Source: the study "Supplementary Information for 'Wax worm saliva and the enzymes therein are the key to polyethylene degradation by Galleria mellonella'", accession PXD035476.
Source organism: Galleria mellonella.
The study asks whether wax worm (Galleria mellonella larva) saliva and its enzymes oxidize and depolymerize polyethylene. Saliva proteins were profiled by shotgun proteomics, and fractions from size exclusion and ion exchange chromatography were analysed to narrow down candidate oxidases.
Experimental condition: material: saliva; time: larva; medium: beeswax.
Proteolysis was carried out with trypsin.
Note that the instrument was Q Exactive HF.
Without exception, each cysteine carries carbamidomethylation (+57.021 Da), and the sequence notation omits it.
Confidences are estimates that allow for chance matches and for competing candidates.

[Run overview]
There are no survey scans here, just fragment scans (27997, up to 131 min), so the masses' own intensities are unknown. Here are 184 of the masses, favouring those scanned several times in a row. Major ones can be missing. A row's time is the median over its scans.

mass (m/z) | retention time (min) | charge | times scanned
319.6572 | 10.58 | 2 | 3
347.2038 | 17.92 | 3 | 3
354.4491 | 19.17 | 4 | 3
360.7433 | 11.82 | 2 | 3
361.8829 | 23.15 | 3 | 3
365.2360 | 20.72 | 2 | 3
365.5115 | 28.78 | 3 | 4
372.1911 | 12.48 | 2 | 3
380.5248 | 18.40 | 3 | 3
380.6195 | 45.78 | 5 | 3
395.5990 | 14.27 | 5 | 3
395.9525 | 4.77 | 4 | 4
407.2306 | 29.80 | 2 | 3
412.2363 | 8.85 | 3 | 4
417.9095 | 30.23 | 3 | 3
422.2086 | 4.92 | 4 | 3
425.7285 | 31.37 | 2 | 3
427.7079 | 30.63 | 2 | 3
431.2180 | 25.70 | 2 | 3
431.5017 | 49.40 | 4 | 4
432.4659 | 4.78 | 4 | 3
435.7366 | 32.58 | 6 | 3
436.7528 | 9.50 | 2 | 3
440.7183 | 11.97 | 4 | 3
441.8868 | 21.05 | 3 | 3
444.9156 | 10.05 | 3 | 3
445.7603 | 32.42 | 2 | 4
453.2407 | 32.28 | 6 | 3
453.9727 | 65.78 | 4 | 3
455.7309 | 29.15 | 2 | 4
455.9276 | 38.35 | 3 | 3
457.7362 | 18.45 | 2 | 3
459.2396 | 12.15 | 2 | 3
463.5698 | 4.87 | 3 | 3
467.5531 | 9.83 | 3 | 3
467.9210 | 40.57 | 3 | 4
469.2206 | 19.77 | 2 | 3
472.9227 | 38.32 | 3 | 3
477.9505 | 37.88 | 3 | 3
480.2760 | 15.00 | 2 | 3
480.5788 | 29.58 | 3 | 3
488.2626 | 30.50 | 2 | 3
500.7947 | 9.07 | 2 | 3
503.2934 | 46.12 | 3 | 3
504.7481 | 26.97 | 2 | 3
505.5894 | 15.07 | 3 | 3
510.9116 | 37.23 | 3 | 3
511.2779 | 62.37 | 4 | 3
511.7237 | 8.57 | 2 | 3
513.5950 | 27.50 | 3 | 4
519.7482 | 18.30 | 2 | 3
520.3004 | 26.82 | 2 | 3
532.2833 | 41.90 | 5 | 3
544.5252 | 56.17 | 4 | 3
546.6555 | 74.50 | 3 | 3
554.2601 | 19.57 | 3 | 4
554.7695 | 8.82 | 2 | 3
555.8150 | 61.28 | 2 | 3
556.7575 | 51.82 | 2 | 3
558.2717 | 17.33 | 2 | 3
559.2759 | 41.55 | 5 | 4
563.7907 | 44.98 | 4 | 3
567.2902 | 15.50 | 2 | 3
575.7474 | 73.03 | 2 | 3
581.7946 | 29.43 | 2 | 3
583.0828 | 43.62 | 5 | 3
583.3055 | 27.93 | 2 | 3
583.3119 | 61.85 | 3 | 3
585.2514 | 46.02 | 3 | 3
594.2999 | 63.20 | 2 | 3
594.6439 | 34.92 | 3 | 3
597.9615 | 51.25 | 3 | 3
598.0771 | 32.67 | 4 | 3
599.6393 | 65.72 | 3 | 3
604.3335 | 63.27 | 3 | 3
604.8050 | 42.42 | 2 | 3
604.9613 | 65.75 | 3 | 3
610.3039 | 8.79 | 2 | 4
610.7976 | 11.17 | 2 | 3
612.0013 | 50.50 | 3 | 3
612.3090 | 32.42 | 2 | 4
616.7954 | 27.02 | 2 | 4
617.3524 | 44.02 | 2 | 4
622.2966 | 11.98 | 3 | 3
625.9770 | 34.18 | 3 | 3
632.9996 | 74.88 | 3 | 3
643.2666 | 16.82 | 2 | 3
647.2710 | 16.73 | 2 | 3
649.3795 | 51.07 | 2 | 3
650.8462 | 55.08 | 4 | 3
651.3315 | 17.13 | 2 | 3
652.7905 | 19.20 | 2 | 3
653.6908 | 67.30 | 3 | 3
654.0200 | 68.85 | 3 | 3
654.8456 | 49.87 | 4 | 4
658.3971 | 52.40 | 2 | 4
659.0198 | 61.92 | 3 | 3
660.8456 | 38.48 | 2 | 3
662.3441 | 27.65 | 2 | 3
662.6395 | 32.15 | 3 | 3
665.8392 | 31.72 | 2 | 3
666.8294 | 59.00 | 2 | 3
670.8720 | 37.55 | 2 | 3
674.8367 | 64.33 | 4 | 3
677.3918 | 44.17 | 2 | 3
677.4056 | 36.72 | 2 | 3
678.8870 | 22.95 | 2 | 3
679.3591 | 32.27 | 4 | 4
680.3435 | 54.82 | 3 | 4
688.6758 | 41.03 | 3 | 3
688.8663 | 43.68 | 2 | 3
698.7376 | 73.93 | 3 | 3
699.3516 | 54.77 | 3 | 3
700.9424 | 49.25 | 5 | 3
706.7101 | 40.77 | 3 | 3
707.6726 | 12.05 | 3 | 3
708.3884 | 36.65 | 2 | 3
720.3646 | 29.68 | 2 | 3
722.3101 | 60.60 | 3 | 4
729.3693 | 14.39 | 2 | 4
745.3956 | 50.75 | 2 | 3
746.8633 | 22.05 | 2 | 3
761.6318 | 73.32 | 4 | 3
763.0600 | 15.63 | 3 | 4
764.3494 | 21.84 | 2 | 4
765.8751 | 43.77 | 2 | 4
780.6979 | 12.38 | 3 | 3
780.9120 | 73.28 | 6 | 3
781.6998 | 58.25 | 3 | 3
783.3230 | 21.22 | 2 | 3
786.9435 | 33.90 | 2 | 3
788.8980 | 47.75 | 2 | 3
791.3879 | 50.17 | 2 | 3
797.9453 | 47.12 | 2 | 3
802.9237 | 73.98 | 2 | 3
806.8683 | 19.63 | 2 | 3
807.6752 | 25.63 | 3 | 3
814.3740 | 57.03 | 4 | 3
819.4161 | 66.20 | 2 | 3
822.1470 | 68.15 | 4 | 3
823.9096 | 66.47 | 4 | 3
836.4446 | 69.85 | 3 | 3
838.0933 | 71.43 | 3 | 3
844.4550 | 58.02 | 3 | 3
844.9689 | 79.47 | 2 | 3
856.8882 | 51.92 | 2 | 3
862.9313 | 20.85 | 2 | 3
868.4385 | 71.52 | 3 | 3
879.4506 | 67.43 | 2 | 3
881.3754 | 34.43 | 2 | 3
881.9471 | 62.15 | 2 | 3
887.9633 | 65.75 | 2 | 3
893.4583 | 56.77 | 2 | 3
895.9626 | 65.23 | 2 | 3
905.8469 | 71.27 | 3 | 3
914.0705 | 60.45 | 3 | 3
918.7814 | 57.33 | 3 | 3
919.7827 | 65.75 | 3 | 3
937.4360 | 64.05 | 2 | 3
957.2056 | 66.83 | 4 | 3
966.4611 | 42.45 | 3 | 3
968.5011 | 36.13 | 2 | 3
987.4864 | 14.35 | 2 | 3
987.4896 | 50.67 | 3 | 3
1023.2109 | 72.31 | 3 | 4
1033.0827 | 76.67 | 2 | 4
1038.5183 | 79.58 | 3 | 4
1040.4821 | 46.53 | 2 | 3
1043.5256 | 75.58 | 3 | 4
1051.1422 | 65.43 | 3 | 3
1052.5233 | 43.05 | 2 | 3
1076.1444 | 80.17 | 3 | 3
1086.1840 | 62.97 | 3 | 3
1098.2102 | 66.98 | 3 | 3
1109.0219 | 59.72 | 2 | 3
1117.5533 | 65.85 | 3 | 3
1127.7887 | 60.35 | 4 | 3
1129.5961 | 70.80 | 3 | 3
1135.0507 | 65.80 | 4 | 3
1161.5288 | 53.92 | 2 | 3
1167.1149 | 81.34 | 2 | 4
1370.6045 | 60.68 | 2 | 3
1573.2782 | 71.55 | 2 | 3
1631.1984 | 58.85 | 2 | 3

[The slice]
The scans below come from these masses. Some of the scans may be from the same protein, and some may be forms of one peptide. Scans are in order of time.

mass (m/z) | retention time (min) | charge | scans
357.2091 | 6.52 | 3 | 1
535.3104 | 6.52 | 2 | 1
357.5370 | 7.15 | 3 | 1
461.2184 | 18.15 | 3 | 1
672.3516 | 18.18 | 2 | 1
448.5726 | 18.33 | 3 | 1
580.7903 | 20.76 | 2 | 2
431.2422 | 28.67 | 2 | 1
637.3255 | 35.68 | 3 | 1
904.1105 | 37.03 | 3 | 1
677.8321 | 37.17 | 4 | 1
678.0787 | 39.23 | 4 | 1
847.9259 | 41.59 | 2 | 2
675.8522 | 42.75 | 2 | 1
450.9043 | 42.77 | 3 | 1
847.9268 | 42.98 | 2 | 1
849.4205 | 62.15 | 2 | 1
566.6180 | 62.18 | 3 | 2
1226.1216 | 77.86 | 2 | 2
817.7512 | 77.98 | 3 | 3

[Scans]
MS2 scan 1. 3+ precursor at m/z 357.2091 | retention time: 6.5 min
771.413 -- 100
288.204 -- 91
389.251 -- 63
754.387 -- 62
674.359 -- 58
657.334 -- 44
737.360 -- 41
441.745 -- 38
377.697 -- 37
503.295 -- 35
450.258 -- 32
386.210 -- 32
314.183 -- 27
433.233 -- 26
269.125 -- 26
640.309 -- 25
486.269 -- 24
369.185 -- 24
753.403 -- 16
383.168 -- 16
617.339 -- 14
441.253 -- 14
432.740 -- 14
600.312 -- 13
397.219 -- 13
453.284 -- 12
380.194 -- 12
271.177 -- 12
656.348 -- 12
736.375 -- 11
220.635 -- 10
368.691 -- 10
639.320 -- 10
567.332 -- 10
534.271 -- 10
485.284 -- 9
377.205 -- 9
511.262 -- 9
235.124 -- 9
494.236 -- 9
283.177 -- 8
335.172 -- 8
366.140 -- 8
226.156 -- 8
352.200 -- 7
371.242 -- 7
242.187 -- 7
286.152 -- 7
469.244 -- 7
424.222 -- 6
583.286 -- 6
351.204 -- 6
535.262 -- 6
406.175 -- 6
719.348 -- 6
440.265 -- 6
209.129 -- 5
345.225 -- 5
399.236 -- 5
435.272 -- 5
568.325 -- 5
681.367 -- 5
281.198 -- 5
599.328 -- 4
ID: GLKPGNNTIR (99%)
Protein: tyrosinase (LOC113517945, A0ABM3MJW3)
Labelled peaks:
KP internal	226.156
LK internal	242.187
PGN internal	269.125
y2-NH3	271.177
b3-H2O	281.198
KPG internal	283.177
y2	288.204
precursor-H2O+++	351.204
y3-H2O	371.242
y7-H2O++	377.205
y7-NH3++	377.697
PGNN internal	383.168
y7++	386.210
y3	389.251
KPGN internal	397.219
b5-H2O	435.272
y8-H2O++	441.253
y8-NH3++	441.745
y8++	450.258
b5	453.284
y4-H2O	485.284
y4-NH3	486.269
y4	503.295
y5-H2O	599.328
y5-NH3	600.312
y5	617.339
y6-H2O	656.348
y6-NH3	657.334
y6	674.359
b7	681.367
y7-H2O	753.403
y7-NH3	754.387
y7	771.413

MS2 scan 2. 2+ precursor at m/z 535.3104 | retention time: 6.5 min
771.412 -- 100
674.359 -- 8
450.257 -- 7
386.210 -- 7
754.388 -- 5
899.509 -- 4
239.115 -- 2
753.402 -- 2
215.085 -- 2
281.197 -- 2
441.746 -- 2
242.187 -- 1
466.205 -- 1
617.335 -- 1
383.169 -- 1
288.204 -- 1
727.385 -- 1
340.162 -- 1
Same neutral mass as scan 1, at another charge and at about the same time. The peaks in common include that scan's y2, y5, y6, y7, y7++ and y8++.
ID: GLKPGNNTIR (99%)
Protein: tyrosinase (LOC113517945, A0ABM3MJW3)
Labelled peaks:
LK internal	242.187
b3-H2O	281.197
y2	288.204
PGNN internal	383.169
y7++	386.210
y8-NH3++	441.746
y8++	450.257
y5	617.335
y6	674.359
y7-H2O	753.402
y7-NH3	754.388
y7	771.412
y8	899.509

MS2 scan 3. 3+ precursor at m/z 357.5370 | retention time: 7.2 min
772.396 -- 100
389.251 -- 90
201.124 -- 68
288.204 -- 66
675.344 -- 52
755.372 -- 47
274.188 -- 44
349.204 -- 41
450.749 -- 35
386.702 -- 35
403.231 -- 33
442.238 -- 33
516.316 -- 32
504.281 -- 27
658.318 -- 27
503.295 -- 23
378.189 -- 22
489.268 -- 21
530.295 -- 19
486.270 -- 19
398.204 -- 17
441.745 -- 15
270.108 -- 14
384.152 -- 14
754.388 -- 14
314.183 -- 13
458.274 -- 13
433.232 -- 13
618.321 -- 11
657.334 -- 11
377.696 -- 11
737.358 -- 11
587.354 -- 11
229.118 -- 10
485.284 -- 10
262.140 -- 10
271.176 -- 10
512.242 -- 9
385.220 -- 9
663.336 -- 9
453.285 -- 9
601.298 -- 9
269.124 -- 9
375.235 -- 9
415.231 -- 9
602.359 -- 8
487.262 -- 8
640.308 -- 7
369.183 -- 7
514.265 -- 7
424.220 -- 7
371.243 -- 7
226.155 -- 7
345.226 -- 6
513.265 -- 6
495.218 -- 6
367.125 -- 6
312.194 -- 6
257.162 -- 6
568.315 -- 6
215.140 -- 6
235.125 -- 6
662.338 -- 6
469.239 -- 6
Relative to scan 2, this peptide measures about 0.98 Da heavier. Shared peaks include scan 2's y2. Moved by the same mass, divided by the ion's charge: that scan's y5 to 618.321, y6 to 675.344, y7 to 772.396, y7++ to 386.702, y8++ to 450.749.
ID: GLKPGN[Deamidated]NTIR (90%); GLKPGNN[Deamidated]TIR (10%)
These differ only in where the modification sits.
Protein: tyrosinase (LOC113517945, A0ABM3MJW3)
Labelled peaks (best match):
TI internal	215.140
KP internal	226.155
PGN[Deamidated] internal	270.108
y2-NH3	271.176
y2	288.204
y3-H2O	371.243
y7-H2O++	377.696
y7-NH3++	378.189
PGN[Deamidated]N internal	384.152
y7++	386.702
y3	389.251
KPGN[Deamidated] internal	398.204
y8-H2O++	441.745
y8-NH3++	442.238
y8++	450.749
b5	453.285
y4-H2O	485.284
y4-NH3	486.270
y4	503.295
b6	568.315
y5-NH3	601.298
y5	618.321
y6-H2O	657.334
y6-NH3	658.318
y6	675.344
y7-H2O	754.388
y7-NH3	755.372
y7	772.396

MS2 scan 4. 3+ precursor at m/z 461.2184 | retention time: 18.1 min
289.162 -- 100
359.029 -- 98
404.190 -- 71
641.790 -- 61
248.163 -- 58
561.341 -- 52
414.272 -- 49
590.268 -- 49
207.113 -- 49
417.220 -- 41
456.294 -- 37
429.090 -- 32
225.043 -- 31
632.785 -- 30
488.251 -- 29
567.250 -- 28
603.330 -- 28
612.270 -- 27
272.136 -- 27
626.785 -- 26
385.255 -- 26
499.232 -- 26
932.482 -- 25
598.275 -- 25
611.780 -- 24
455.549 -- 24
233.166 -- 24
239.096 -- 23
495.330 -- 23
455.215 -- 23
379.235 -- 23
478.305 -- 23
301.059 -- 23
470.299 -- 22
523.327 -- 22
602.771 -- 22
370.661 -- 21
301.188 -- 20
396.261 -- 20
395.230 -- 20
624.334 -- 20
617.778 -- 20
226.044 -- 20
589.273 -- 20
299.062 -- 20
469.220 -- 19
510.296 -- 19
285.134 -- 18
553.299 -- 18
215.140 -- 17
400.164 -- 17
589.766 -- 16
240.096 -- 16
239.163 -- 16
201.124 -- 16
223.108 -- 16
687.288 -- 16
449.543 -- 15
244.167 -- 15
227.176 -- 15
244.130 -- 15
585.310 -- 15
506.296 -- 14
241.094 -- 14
ID: VSSISVEGPAGANR and a calcium ion in place of two protons (+37.947 Da), position not fixed by the fragments (40%); something else (60%)
Protein: tyrosinase (LOC113517945, A0ABM3MJW3), if the peptide is right
Labelled peaks:
y2-NH3	272.136
y2	289.162
y4	417.220
precursor-H2O+++	455.215
precursor-H2O+++ 13C	455.549
y6	585.310
y12-H2O++	589.273
y12-NH3++	589.766
y12++	598.275
y13-H2O++	632.785
y13++	641.790

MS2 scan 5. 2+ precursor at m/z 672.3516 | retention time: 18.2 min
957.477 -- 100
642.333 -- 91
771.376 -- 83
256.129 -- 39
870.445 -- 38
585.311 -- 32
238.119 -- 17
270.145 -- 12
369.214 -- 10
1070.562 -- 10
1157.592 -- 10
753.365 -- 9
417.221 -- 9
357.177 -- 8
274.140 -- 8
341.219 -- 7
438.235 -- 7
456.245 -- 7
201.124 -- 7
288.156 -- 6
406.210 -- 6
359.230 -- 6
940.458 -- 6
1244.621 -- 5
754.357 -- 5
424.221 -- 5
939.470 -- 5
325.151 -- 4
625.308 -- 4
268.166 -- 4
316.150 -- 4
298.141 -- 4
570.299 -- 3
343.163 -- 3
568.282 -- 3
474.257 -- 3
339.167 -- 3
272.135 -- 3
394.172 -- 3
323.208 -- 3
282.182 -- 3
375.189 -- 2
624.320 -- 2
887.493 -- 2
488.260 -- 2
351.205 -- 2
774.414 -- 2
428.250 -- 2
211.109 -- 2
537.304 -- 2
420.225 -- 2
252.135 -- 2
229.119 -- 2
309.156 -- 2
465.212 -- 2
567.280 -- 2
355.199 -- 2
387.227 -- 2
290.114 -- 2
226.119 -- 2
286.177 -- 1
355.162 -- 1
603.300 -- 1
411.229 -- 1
ID: VSSISVEGPAGANR (99%)
Protein: tyrosinase (LOC113517945, A0ABM3MJW3)
Labelled peaks:
SI internal	201.124
VE-H2O internal	211.109
GPA internal	226.119
VE internal	229.119
b3-H2O	256.129
SSI-H2O internal	270.145
y2-NH3	272.135
b3	274.140
SSI internal	288.156
SVE-H2O internal	298.141
SVE internal	316.150
EGPA internal	355.162
a4	359.230
b4-H2O	369.214
SSIS internal	375.189
b4	387.227
y4	417.221
b5-H2O	456.245
b5	474.257
y5	488.260
y6-NH3	568.282
y12-H2O++	570.299
y6	585.311
y7-NH3	625.308
y7	642.333
y8-H2O	753.365
y8-NH3	754.357
y8	771.376
y9	870.445
y10-H2O	939.470
y10-NH3	940.458
y10	957.477
y11	1070.562
y12	1157.592
y13	1244.621

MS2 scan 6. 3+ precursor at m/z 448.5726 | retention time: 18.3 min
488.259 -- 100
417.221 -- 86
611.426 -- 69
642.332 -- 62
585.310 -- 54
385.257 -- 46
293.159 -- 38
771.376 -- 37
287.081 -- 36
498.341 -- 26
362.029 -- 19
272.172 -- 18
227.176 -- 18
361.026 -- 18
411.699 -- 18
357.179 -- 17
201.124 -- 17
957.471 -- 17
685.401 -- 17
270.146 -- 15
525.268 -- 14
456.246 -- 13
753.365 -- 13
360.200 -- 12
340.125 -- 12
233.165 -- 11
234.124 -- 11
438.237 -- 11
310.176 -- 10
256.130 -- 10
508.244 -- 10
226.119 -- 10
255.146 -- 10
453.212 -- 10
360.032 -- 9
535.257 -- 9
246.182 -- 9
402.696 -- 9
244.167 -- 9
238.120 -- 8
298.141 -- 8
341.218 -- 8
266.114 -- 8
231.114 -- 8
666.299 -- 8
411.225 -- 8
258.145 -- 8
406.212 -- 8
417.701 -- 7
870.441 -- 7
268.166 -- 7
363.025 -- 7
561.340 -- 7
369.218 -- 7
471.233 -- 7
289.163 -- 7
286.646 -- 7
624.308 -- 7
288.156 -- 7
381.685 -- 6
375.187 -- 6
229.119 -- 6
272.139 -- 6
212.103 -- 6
Same neutral mass as scan 5, at another charge and at about the same time. The peaks in common include scan 5's y4, y5, y6, y7, y8, y9 and y10.
ID: VSSISVEGPAGANR (90%)
Protein: tyrosinase (LOC113517945, A0ABM3MJW3)
Labelled peaks:
SI internal	201.124
GPA internal	226.119
VE internal	229.119
b3-H2O	256.130
SSI-H2O internal	270.146
y2-NH3	272.139
SSI internal	288.156
y2	289.163
y6++	293.159
y3	360.200
b4-H2O	369.218
SSIS internal	375.187
y4	417.221
b5-H2O	456.246
y5-NH3	471.233
y5	488.259
y6	585.310
y7	642.332
y8-H2O	753.365
y8	771.376
y9	870.441
y10	957.471

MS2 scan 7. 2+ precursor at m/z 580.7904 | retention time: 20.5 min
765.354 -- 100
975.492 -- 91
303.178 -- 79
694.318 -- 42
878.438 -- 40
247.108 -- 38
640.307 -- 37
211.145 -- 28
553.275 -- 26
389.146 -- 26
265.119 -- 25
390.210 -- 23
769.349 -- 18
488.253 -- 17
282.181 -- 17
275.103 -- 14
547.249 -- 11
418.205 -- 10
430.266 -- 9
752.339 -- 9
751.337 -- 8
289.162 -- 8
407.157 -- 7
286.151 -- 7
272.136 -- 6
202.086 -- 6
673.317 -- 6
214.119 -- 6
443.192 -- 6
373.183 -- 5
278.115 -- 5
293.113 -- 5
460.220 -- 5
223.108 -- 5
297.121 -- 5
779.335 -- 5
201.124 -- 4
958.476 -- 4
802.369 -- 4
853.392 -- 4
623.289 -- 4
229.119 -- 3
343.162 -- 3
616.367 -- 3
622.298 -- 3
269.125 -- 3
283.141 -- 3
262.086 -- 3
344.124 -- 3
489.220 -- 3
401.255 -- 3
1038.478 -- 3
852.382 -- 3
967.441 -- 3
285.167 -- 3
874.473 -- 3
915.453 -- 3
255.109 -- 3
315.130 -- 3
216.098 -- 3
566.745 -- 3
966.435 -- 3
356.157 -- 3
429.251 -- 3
ID: GQPLAFEDQR (99%)
Protein: tyrosinase (LOC113517945, A0ABM3MJW3)
Labelled peaks:
PL internal	211.145
PLA internal	282.181
b3	283.141
y2-H2O	285.167
y2-NH3	286.151
y2	303.178
y3	418.205
PLAF internal	429.251
y8++	488.253
y4	547.249
PLAFED internal	673.317
y5	694.318
y6	765.354
y7	878.438
y8	975.492
Looks chimeric with: EYNVEANM[Oxidation]ESYTNR, charge 3, m/z 579.25; its peaks: y2 289.162, b2 293.113, y3 390.210, b3 407.157, y4 553.275, y5 640.307, y6 769.349

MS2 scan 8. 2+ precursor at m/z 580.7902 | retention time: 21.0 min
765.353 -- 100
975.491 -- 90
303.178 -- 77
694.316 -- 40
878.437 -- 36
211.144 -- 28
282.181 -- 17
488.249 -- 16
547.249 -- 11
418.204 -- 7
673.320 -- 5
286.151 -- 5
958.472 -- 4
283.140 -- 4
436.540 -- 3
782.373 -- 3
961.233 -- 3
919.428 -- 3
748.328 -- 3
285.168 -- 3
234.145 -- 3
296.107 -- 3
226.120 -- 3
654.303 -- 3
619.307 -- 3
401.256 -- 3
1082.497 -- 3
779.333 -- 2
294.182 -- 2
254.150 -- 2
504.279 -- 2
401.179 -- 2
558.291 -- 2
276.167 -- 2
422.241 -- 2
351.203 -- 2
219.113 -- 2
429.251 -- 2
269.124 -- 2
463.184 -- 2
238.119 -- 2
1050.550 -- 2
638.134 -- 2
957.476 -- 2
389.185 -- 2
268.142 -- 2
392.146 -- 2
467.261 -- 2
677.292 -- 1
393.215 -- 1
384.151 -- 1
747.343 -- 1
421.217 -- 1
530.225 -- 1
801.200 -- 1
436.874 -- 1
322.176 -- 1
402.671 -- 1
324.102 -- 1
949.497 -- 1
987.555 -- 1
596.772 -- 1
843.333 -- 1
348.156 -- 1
The same precursor as scan 7. Shared peaks include that scan's y2, y3, y4, y5, y6, y7, y8 and y8++.
ID: GQPLAFEDQR (99%)
Protein: tyrosinase (LOC113517945, A0ABM3MJW3)
Labelled peaks:
PL internal	211.144
AF internal	219.113
QP internal	226.120
PLA internal	282.181
b3	283.140
y2-H2O	285.168
y2-NH3	286.151
y2	303.178
AFE internal	348.156
FED internal	392.146
y3-NH3	401.179
y3	418.204
PLAF internal	429.251
AFED internal	463.184
b5	467.261
y8++	488.249
y4-NH3	530.225
y4	547.249
PLAFE internal	558.291
PLAFED internal	673.320
y5-NH3	677.292
y5	694.316
y6-H2O	747.343
y6-NH3	748.328
y6	765.353
y7	878.437
y8-H2O	957.476
y8-NH3	958.472
y8	975.491

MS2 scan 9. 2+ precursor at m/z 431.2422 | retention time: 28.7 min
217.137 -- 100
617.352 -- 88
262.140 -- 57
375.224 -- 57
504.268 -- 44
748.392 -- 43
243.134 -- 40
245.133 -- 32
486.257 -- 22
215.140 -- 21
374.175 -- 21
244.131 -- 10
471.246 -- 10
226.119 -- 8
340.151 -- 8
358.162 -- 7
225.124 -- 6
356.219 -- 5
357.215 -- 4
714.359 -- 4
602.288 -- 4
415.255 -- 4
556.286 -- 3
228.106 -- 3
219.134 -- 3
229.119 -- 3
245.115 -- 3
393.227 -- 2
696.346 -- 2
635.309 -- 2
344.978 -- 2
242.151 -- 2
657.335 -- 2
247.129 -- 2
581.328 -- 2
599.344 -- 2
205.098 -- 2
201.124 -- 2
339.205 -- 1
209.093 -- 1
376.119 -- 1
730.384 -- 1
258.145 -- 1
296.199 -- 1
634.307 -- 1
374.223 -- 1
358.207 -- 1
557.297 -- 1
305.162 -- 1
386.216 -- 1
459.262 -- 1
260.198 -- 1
ID: LMIELDK (98%)
Protein: tyrosinase (LOC113517945, A0ABM3MJW3)
Labelled peaks:
LD-CO internal	201.124
IE-CO internal	215.140
a2	217.137
IE-H2O internal	225.124
LD internal	229.119
IE internal	243.134
y2-H2O	244.131
y2-NH3	245.115
b2	245.133
y2	262.140
ELD-H2O internal	340.151
IEL internal	356.219
y3-H2O	357.215
ELD internal	358.162
MIE internal	374.175
y3	375.224
IELD internal	471.246
y4-H2O	486.257
y4	504.268
y5-H2O	599.344
y5	617.352
y6-H2O	730.384
y6	748.392

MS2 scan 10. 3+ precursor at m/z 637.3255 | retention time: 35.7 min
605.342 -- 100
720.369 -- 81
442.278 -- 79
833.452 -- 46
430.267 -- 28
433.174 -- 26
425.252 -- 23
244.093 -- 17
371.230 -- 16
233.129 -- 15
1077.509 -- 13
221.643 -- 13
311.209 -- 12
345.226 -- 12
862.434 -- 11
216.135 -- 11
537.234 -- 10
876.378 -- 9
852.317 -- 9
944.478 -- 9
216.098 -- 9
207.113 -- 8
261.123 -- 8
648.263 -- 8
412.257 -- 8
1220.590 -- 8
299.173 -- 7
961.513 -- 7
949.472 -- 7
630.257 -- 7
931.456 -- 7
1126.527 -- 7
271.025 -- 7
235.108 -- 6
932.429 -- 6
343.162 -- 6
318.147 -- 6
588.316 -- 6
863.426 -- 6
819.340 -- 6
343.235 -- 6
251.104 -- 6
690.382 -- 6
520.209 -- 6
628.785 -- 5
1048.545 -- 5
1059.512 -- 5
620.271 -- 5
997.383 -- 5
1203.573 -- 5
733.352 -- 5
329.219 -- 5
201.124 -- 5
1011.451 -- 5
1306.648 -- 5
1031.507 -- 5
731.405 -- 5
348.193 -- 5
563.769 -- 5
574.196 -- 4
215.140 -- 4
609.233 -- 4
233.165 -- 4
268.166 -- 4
ID: SKLTPYGDSQLDYPGIR (90%)
Protein: tyrosinase (LOC113517945, A0ABM3MJW3)
Labelled peaks:
LT internal	215.140
SQ internal	216.098
b2	216.135
y4++	221.643
PY-CO internal	233.129
PY internal	261.123
PGI internal	268.166
b3-H2O	311.209
PYG internal	318.147
b3	329.219
KLT internal	343.235
y3	345.226
b4-H2O	412.257
y4-NH3	425.252
b4	430.267
PYGD internal	433.174
y4	442.278
PYGDS internal	520.209
y5-NH3	588.316
y5	605.342
PYGDSQ internal	648.263
b6	690.382
y6	720.369
y7	833.452
b8	862.434
b9-H2O	931.456
y8-NH3	944.478
b9	949.472
y8	961.513
y9	1048.545
b10-H2O	1059.512
y11-NH3	1203.573
y11	1220.590

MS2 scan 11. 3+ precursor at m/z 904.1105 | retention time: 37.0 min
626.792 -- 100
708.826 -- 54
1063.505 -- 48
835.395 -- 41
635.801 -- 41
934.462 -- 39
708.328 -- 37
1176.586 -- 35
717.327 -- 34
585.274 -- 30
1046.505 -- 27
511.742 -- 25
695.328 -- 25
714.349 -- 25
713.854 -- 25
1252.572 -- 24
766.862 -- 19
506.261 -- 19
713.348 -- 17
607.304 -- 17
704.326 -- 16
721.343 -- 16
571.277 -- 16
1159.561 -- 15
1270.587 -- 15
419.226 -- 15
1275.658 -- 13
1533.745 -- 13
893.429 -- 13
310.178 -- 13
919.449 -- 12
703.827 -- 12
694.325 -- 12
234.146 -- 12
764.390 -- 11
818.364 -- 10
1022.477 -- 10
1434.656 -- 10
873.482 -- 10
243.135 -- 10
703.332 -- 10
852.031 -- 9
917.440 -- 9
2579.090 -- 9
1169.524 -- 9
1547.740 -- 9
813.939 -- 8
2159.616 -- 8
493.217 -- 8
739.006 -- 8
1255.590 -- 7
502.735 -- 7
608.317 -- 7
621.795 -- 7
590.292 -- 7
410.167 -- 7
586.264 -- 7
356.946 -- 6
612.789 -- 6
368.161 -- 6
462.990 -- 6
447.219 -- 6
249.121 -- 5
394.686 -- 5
ID: FTHLQHEEFTYVIEVNNTSGQSK isolated at M+2 (99%)
Protein: tyrosinase (LOC113517945, A0ABM3MJW3)
Labelled peaks:
y2	234.146
IE internal	243.135
b2	249.121
y4	419.226
b7++	447.219
b8-H2O++	502.735
y5	506.261
b8++	511.742
b9++	585.274
y6	607.304
b10-H2O++	626.792
b10++	635.801
y7-H2O	703.332
y7-NH3	704.326
b11-H2O++	708.328
b11-NH3++	708.826
b11++	717.327
y7	721.343
b6	764.390
b12++	766.862
y8-NH3	818.364
y8	835.395
b7	893.429
y9-NH3	917.440
y9	934.462
b8	1022.477
y10	1063.505
y11-NH3	1159.561
b9	1169.524
y11	1176.586
b10-H2O	1252.572
b10	1270.587
y12	1275.658

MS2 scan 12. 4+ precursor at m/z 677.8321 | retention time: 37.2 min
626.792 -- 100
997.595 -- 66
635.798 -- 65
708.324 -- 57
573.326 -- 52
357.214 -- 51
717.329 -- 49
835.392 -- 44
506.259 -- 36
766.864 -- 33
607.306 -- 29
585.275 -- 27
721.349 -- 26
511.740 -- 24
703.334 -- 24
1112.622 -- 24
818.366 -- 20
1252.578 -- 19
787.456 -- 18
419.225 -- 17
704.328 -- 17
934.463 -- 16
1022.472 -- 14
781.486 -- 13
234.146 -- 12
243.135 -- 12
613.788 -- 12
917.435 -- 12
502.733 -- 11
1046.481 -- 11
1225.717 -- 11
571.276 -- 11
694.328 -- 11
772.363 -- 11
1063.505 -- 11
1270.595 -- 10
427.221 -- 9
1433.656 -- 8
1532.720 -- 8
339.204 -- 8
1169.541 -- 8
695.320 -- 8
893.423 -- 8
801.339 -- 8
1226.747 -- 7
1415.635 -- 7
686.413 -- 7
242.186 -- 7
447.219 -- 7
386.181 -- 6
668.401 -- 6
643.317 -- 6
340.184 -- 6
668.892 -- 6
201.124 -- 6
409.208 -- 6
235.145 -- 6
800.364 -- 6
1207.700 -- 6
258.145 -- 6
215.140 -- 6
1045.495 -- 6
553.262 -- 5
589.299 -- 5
ID: FTHLQHEEFTYVIEVNNTSGQSK (99%)
Protein: tyrosinase (LOC113517945, A0ABM3MJW3)
Labelled peaks:
IE-CO internal	215.140
y2	234.146
IE internal	243.135
b3	386.181
y4	419.225
b7++	447.219
b8-H2O++	502.733
y5	506.259
b8++	511.740
b9++	585.275
y6-H2O	589.299
y6	607.306
b10-H2O++	626.792
b10++	635.798
y7-H2O	703.334
y7-NH3	704.328
b11-H2O++	708.324
b11++	717.329
y7	721.349
b12++	766.864
y8-NH3	818.366
y8	835.392
b7	893.423
y9-NH3	917.435
y9	934.463
b8	1022.472
y10-H2O	1045.495
y10-NH3	1046.481
y10	1063.505
b9	1169.541
b10-H2O	1252.578
b10	1270.595
b11-H2O	1415.635
b11	1433.656
b12	1532.720
Looks chimeric with: KLDPITIPSLEK, charge 2, m/z 677.41; its peaks: b2 242.186, b3 357.214, y5 573.326, b6 668.401, y6 686.413, b7 781.486, y7 787.456, y9 997.595, y10 1112.622, b11 1207.700

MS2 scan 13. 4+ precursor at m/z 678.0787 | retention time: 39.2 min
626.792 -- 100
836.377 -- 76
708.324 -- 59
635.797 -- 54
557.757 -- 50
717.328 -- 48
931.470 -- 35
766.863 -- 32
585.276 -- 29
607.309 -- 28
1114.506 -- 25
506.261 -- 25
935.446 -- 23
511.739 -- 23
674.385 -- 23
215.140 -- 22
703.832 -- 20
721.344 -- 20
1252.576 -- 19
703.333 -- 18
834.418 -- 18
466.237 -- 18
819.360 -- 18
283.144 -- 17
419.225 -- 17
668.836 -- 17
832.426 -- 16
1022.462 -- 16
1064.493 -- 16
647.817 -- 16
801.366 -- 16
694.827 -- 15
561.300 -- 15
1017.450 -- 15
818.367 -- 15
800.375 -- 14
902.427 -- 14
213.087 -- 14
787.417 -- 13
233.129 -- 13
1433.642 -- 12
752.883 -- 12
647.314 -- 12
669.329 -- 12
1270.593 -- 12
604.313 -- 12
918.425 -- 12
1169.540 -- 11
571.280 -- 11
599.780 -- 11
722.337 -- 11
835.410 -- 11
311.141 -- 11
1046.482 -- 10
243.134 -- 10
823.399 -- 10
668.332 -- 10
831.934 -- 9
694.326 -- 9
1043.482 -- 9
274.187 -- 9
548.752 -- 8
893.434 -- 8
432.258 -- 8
Relative to scan 12, this peptide measures about 0.99 Da heavier. Shared peaks include scan 12's b10, b10++, b11, b11++, b12++, y4, y5 and y6. Moved by the same mass: that scan's y7 to 722.337, y8 to 836.377, y9 to 935.446, y10 to 1064.493.
ID: FTHLQHEEFTYVIEVNN[Deamidated]TSGQSK (50%); FTHLQHEEFTYVIEVN[Deamidated]NTSGQSK (45%)
These differ only in where the modification sits.
Protein: tyrosinase (LOC113517945, A0ABM3MJW3)
Labelled peaks (best match):
IE-CO internal	215.140
IE internal	243.134
y4	419.225
y5	506.261
b8++	511.739
b9++	585.276
y6	607.309
b10-H2O++	626.792
b10++	635.797
b11-H2O++	708.324
b11++	717.328
y7	722.337
b12++	766.863
y8-H2O	818.367
y8-NH3	819.360
b13++	823.399
y15-H2O++	835.410
y8	836.377
b7	893.434
y9-NH3	918.425
y9	935.446
b8	1022.462
b17-NH3++	1043.482
y10-H2O	1046.482
y10	1064.493
b9	1169.540
b10-H2O	1252.576
b10	1270.593
b11	1433.642

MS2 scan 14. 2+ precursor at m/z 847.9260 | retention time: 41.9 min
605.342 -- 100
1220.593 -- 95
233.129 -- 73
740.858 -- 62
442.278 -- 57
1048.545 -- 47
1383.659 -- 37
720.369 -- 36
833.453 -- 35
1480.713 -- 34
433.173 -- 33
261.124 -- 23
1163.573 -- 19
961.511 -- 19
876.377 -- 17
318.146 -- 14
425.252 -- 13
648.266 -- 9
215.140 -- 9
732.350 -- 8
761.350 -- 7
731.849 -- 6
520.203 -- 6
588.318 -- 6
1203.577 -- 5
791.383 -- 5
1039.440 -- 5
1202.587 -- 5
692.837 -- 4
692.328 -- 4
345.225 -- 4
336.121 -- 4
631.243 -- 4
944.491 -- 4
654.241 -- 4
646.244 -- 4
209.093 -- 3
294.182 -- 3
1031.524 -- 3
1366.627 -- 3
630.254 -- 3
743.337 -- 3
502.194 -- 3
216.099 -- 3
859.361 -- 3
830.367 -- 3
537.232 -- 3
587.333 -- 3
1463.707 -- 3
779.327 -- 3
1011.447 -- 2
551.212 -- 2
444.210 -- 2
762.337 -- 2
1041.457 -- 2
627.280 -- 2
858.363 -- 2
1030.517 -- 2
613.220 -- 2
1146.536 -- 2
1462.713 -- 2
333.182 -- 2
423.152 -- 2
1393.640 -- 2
Relative to scan 10, the neutral mass is about 215.12 Da lighter. Recurring here: that scan's y3, y4, y5, y6, y7, y8, y9 and y11.
ID: LTPYGDSQLDYPGIR (99%)
Protein: tyrosinase (LOC113517945, A0ABM3MJW3)
Labelled peaks:
b2	215.140
SQ internal	216.099
PY-CO internal	233.129
PY internal	261.124
b3-H2O	294.182
PYG internal	318.146
YGD internal	336.121
y3	345.225
YGDS internal	423.152
y4-NH3	425.252
PYGD internal	433.173
y4	442.278
DSQL internal	444.210
PYGDS internal	520.203
y5-NH3	588.318
y5	605.342
PYGDSQ internal	648.266
y12++	692.328
y6	720.369
y13-H2O++	731.849
y13-NH3++	732.350
y13++	740.858
y14++	791.383
y7	833.453
y8-NH3	944.491
y8	961.511
y9-NH3	1031.524
y9	1048.545
y10-NH3	1146.536
y10	1163.573
y11-H2O	1202.587
y11-NH3	1203.577
y11	1220.593
y12-NH3	1366.627
y12	1383.659
y13	1480.713

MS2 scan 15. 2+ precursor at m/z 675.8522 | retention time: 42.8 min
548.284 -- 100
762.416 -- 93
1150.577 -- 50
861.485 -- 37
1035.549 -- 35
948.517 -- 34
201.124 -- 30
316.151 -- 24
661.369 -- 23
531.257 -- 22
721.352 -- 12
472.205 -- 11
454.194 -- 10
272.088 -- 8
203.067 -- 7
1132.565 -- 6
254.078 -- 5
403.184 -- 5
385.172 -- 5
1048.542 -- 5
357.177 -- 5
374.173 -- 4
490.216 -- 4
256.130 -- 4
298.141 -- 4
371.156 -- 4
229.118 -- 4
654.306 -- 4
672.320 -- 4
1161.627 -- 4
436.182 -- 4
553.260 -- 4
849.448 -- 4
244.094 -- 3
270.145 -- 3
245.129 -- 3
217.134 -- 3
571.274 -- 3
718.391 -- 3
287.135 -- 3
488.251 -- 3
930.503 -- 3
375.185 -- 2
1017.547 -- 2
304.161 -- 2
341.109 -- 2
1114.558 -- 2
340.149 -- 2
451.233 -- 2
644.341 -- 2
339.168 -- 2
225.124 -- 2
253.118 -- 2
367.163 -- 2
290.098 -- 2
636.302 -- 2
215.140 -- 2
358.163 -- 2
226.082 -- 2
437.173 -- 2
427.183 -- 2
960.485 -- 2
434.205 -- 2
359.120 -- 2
ID: SLDSSVTIPFER (99%)
Protein: tyrosinase (LOC113517945, A0ABM3MJW3)
Labelled peaks:
b2	201.124
DS internal	203.067
TI internal	215.140
PF-CO internal	217.134
LD internal	229.118
PF internal	245.129
DSS-H2O internal	272.088
y2-NH3	287.135
DSS internal	290.098
b3-H2O	298.141
y2	304.161
b3	316.151
PFE internal	374.173
b4-H2O	385.172
b4	403.184
y3-NH3	434.205
y3	451.233
b5-H2O	472.205
b5	490.216
y4-NH3	531.257
y4	548.284
b6-H2O	571.274
y5-NH3	644.341
y5	661.369
b7-H2O	672.320
y6	762.416
y7	861.485
y8-H2O	930.503
y8	948.517
y9-H2O	1017.547
y9	1035.549
y10-H2O	1132.565
y10	1150.577
Looks chimeric with: TVENFFQLAQKPAGEGYK, charge 3, m/z 676.35; its peaks: y5 553.260, y7 721.352, y8 849.448, y10 1048.542, y11 1161.627

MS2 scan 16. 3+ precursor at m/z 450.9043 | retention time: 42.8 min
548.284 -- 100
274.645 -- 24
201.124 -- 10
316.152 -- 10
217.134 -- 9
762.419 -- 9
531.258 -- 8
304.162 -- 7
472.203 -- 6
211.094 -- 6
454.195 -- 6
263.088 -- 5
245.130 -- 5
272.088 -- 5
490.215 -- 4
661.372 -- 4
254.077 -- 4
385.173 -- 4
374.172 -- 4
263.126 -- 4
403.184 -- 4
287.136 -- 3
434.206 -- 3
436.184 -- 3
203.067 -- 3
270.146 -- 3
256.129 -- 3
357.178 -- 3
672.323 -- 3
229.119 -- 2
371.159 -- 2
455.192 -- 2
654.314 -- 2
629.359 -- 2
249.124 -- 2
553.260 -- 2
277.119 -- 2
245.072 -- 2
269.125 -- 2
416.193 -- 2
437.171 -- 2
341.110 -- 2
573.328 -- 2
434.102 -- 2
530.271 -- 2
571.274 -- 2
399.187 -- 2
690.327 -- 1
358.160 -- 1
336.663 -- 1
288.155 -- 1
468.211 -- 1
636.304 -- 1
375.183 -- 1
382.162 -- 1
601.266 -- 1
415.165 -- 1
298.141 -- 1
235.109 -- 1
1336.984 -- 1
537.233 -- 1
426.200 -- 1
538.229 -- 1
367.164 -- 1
Same neutral mass as scan 15, at another charge and at about the same time. Recurring here: that scan's b2, b3, b4, b5, y2, y4, y5 and y6.
ID: SLDSSVTIPFER (99%)
Protein: tyrosinase (LOC113517945, A0ABM3MJW3)
Labelled peaks:
b2	201.124
DS internal	203.067
PF-CO internal	217.134
LD internal	229.119
PF internal	245.130
FE-CO internal	249.124
y4++	274.645
FE internal	277.119
y2-NH3	287.136
a3	288.155
b3-H2O	298.141
y2	304.162
b3	316.152
PFE internal	374.172
b4-H2O	385.173
b4	403.184
y3-NH3	434.206
b5-H2O	472.203
b5	490.215
y4-H2O	530.271
y4-NH3	531.258
y4	548.284
b6-H2O	571.274
y5	661.372
b7-H2O	672.323
b7	690.327
y6	762.419

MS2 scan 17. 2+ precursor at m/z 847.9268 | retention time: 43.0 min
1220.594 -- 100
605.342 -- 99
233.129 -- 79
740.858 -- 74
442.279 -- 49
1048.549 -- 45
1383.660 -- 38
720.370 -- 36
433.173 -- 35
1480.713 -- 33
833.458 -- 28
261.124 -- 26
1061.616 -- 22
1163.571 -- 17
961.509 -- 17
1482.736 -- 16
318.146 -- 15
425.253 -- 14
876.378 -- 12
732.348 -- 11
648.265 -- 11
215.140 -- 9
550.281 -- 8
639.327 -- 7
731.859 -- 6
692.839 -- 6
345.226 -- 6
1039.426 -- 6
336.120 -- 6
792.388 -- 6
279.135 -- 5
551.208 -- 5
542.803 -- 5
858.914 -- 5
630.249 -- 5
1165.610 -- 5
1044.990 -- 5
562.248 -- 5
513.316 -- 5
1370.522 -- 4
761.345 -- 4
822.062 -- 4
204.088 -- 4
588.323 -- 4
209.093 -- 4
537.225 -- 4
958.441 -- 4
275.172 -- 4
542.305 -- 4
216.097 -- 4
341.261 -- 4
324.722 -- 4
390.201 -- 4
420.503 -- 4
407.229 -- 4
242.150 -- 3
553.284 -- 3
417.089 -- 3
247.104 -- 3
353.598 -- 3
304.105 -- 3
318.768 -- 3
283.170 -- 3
The same precursor as scan 14. The peaks in common include that scan's y7, y8, y9, y10, y11, y12, y13 and y13++.
ID: LTPYGDSQLDYPGIR (99%)
Protein: tyrosinase (LOC113517945, A0ABM3MJW3)
Labelled peaks:
b2	215.140
SQ internal	216.097
PY-CO internal	233.129
QL internal	242.150
PY internal	261.124
PYG internal	318.146
YGD internal	336.120
y3	345.226
y4-NH3	425.253
PYGD internal	433.173
y4	442.279
y5	605.342
PYGDSQ internal	648.265
y6	720.370
y13-H2O++	731.859
y13-NH3++	732.348
y13++	740.858
y7	833.458
y8	961.509
y9	1048.549
y10	1163.571
y11	1220.594
y12	1383.660
y13	1480.713

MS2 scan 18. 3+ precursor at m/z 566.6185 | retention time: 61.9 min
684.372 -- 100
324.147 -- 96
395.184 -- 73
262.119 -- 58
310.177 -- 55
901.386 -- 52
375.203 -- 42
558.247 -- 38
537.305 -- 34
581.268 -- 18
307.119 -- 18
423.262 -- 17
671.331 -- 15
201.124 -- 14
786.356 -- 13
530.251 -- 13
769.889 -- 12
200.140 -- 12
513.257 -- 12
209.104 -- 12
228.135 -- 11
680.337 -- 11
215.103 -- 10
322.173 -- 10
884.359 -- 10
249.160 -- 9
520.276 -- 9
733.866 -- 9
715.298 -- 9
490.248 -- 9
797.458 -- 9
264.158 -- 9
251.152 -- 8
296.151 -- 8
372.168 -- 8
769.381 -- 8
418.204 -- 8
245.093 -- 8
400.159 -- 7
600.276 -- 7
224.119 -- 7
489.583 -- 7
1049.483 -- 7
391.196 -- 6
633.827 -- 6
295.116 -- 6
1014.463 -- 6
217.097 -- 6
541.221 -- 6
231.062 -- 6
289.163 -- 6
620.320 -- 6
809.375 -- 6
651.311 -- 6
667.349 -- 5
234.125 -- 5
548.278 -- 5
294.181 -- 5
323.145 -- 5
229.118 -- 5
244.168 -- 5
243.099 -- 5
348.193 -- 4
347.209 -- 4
ID: WHAYIDDIFNLYK (99%)
Protein: tyrosinase (LOC113517945, A0ABM3MJW3)
Labelled peaks:
NL-CO internal	200.140
ID-CO internal	201.124
HA internal	209.104
NL internal	228.135
ID internal	229.118
DD internal	231.062
FN-CO internal	234.125
FN internal	262.119
a2	296.151
y2	310.177
b2	324.147
AYI internal	348.193
HAY internal	372.168
IFN internal	375.203
NLY internal	391.196
b3	395.184
y3	423.262
y4-NH3	520.276
a4	530.251
y4	537.305
b4	558.247
b9++	581.268
y5-NH3	667.349
b5	671.331
y5	684.372
b6	786.356
y6	797.458
b7	901.386
b8	1014.463

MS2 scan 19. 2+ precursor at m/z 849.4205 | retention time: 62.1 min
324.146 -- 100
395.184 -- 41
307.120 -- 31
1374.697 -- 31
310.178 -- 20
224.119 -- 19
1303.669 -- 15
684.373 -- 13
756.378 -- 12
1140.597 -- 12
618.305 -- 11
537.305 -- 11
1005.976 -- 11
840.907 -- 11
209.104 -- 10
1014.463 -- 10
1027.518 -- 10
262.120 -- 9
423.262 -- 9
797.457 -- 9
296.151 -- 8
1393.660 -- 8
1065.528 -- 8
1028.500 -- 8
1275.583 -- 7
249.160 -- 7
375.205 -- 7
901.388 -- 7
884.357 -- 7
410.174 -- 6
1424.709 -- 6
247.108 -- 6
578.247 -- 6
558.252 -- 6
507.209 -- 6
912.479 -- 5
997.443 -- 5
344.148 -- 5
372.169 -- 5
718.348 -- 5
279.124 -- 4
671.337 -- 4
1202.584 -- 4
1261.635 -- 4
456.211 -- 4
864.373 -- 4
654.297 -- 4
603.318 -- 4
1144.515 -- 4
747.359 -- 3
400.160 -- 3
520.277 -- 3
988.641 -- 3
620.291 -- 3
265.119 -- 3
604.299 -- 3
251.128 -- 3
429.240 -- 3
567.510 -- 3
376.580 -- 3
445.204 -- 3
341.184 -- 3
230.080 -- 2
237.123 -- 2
Same neutral mass as scan 18, in a different charge state and at about the same time. Shared peaks include scan 18's b5, b7, b8, y2, y3, y4, y5 and y6.
ID: WHAYIDDIFNLYK (99%)
Protein: tyrosinase (LOC113517945, A0ABM3MJW3)
Labelled peaks:
HA internal	209.104
FN internal	262.120
a2	296.151
y2	310.178
b2	324.146
IDD internal	344.148
HAY internal	372.169
IFN internal	375.205
b3	395.184
y3	423.262
YIDD internal	507.209
y4-NH3	520.277
y4	537.305
b4	558.252
b5	671.337
y5	684.373
y12++	756.378
y6	797.457
precursor-NH3++	840.907
b7	901.388
y7	912.479
b8	1014.463
y8	1027.518
y9	1140.597
b10	1275.583
y10	1303.669
y11	1374.697

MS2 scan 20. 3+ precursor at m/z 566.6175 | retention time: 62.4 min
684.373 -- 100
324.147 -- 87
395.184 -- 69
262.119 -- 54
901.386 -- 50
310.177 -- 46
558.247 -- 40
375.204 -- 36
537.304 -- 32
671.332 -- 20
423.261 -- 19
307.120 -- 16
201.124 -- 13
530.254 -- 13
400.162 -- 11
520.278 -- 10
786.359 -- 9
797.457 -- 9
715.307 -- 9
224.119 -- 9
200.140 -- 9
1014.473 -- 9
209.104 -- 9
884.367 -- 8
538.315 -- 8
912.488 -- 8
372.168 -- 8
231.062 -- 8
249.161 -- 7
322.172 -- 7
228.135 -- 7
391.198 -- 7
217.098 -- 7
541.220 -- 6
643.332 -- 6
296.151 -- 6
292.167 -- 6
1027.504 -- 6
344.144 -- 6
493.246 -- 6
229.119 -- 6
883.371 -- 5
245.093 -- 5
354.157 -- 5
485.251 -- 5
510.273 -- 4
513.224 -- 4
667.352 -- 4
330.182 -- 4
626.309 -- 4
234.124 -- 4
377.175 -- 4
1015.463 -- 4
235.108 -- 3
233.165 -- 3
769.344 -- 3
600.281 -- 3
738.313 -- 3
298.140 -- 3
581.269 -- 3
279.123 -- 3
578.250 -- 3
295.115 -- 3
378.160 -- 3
Same precursor as scan 18. The peaks in common include scan 18's b7, b8, b9++, y2, y3, y4, y5 and y6.
ID: WHAYIDDIFNLYK (99%)
Protein: tyrosinase (LOC113517945, A0ABM3MJW3)
Labelled peaks:
NL-CO internal	200.140
ID-CO internal	201.124
HA internal	209.104
NL internal	228.135
ID internal	229.119
DD internal	231.062
FN-CO internal	234.124
AY internal	235.108
FN internal	262.119
y2-H2O	292.167
a2	296.151
y2	310.177
b2	324.147
IDD internal	344.144
HAY internal	372.168
IFN internal	375.204
b3-H2O	377.175
NLY internal	391.198
b3	395.184
y3	423.261
HAYI internal	485.251
y4-NH3	520.278
a4	530.254
y4	537.304
b4	558.247
b9++	581.269
y10-H2O++	643.332
y5-NH3	667.352
b5	671.332
y5	684.373
b6	786.359
y6	797.457
b7-H2O	883.371
b7	901.386
y7	912.488
b8	1014.473
y8	1027.504

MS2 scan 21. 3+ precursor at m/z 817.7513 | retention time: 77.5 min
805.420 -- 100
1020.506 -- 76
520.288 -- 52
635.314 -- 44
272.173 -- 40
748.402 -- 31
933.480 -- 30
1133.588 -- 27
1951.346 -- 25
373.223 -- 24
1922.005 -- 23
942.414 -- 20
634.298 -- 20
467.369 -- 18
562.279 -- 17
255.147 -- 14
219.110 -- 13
ID: FATQWQQSLVELSQGLDFTPR (99%)
Protein: tyrosinase (LOC113517945, A0ABM3MJW3)
Labelled peaks:
b2	219.110
y2-NH3	255.147
y2	272.173
y3	373.223
y4	520.288
b5	634.298
y5	635.314
y6	748.402
y7	805.420
y8	933.480
y9	1020.506
y10	1133.588

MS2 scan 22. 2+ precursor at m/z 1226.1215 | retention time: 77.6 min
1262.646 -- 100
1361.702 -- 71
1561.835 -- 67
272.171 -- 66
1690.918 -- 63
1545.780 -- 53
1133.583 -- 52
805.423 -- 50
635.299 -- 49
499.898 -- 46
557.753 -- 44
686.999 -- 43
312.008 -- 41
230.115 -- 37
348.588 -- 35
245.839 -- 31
Same neutral mass as scan 21, in a different charge state and at about the same time. Shared peaks include scan 21's y2, y7 and y10.
ID: FATQWQQSLVELSQGLDFTPR (90%)
Protein: tyrosinase (LOC113517945, A0ABM3MJW3)
Labelled peaks:
TQ internal	230.115
y2	272.171
y7	805.423
y10	1133.583
y11	1262.646
y12	1361.702
y14	1561.835

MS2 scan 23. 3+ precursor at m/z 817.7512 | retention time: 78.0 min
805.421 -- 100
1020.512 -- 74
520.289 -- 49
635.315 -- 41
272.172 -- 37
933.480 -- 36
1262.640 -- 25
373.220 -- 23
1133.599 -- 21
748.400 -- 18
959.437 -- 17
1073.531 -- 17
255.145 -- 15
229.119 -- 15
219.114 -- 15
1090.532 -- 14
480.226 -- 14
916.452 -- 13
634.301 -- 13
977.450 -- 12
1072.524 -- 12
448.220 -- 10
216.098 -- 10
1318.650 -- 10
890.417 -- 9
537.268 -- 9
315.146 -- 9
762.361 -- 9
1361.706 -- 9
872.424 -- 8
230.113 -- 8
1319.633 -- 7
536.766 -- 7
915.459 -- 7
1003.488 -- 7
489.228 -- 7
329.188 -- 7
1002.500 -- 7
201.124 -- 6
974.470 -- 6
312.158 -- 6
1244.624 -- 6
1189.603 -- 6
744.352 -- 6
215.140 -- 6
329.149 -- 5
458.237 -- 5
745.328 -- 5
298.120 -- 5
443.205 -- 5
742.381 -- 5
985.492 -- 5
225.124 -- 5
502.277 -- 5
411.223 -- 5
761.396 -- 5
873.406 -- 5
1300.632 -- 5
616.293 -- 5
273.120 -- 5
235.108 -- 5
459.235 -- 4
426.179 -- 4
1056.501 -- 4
Same precursor as scan 21. Recurring here: that scan's y3, y4, y5, y6, y7, y8, y9 and y10.
ID: FATQWQQSLVELSQGLDFTPR (99%)
Protein: tyrosinase (LOC113517945, A0ABM3MJW3)
Labelled peaks:
SL internal	201.124
QS internal	216.098
b2	219.114
VE internal	229.119
TQ internal	230.113
y2-NH3	255.145
y2	272.172
SQG internal	273.120
QW internal	315.146
y3	373.220
QWQ internal	443.205
b4	448.220
y8-H2O++	458.237
y4-H2O	502.277
y4	520.289
b5-H2O	616.293
b5	634.301
y5	635.315
b6-H2O	744.352
b6-NH3	745.328
y6	748.400
b6	762.361
y7	805.421
b7	890.417
y8-NH3	916.452
y8	933.480
b8-H2O	959.437
b8	977.450
y9-NH3	1003.488
y9	1020.512
b9-H2O	1072.524
b9	1090.532
y10	1133.599
b10	1189.603
y11-H2O	1244.624
y11	1262.640
b11-H2O	1300.632
b11	1318.650
y12	1361.706

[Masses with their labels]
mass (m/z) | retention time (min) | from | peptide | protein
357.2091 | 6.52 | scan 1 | GLKPGNNTIR | tyrosinase (A0ABM3MJW3)
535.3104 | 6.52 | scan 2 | GLKPGNNTIR | tyrosinase (A0ABM3MJW3)
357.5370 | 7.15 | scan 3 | GLKPGN[Deamidated]NTIR (site uncertain) | tyrosinase (A0ABM3MJW3)
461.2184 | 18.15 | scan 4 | VSSISVEGPAGANR and a calcium ion in place of two protons (+37.947 Da), position not fixed by the fragments (only a guess) | tyrosinase (A0ABM3MJW3), if the peptide is right
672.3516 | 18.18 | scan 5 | VSSISVEGPAGANR | tyrosinase (A0ABM3MJW3)
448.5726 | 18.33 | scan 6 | VSSISVEGPAGANR | tyrosinase (A0ABM3MJW3)
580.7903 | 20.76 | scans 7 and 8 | GQPLAFEDQR | tyrosinase (A0ABM3MJW3)
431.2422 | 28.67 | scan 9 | LMIELDK | tyrosinase (A0ABM3MJW3)
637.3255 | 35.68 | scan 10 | SKLTPYGDSQLDYPGIR | tyrosinase (A0ABM3MJW3)
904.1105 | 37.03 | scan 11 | FTHLQHEEFTYVIEVNNTSGQSK isolated at M+2 | tyrosinase (A0ABM3MJW3)
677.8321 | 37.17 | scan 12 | FTHLQHEEFTYVIEVNNTSGQSK | tyrosinase (A0ABM3MJW3)
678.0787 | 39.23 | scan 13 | FTHLQHEEFTYVIEVNN[Deamidated]TSGQSK (site uncertain) | tyrosinase (A0ABM3MJW3)
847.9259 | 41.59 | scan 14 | LTPYGDSQLDYPGIR | tyrosinase (A0ABM3MJW3)
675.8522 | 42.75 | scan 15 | SLDSSVTIPFER | tyrosinase (A0ABM3MJW3)
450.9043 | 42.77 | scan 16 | SLDSSVTIPFER | tyrosinase (A0ABM3MJW3)
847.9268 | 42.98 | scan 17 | LTPYGDSQLDYPGIR | tyrosinase (A0ABM3MJW3)
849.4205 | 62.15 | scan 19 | WHAYIDDIFNLYK | tyrosinase (A0ABM3MJW3)
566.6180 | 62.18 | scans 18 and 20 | WHAYIDDIFNLYK | tyrosinase (A0ABM3MJW3)
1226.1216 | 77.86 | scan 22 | FATQWQQSLVELSQGLDFTPR | tyrosinase (A0ABM3MJW3)
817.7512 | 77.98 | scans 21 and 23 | FATQWQQSLVELSQGLDFTPR | tyrosinase (A0ABM3MJW3)

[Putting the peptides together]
- Scans 1, 2, 3, 5, 6, 7, 8, 9, 10, 11, 12, 13, 14, 15, 16, 17, 18, 19, 20, 21, 22 and 23: 10 peptides of tyrosinase (LOC113517945, A0ABM3MJW3). These scans cover residues 404-468, 475-497, 513-522, 524-530, 534-543 and 546-557 of its 683 residues. Scan 4 may belong here too.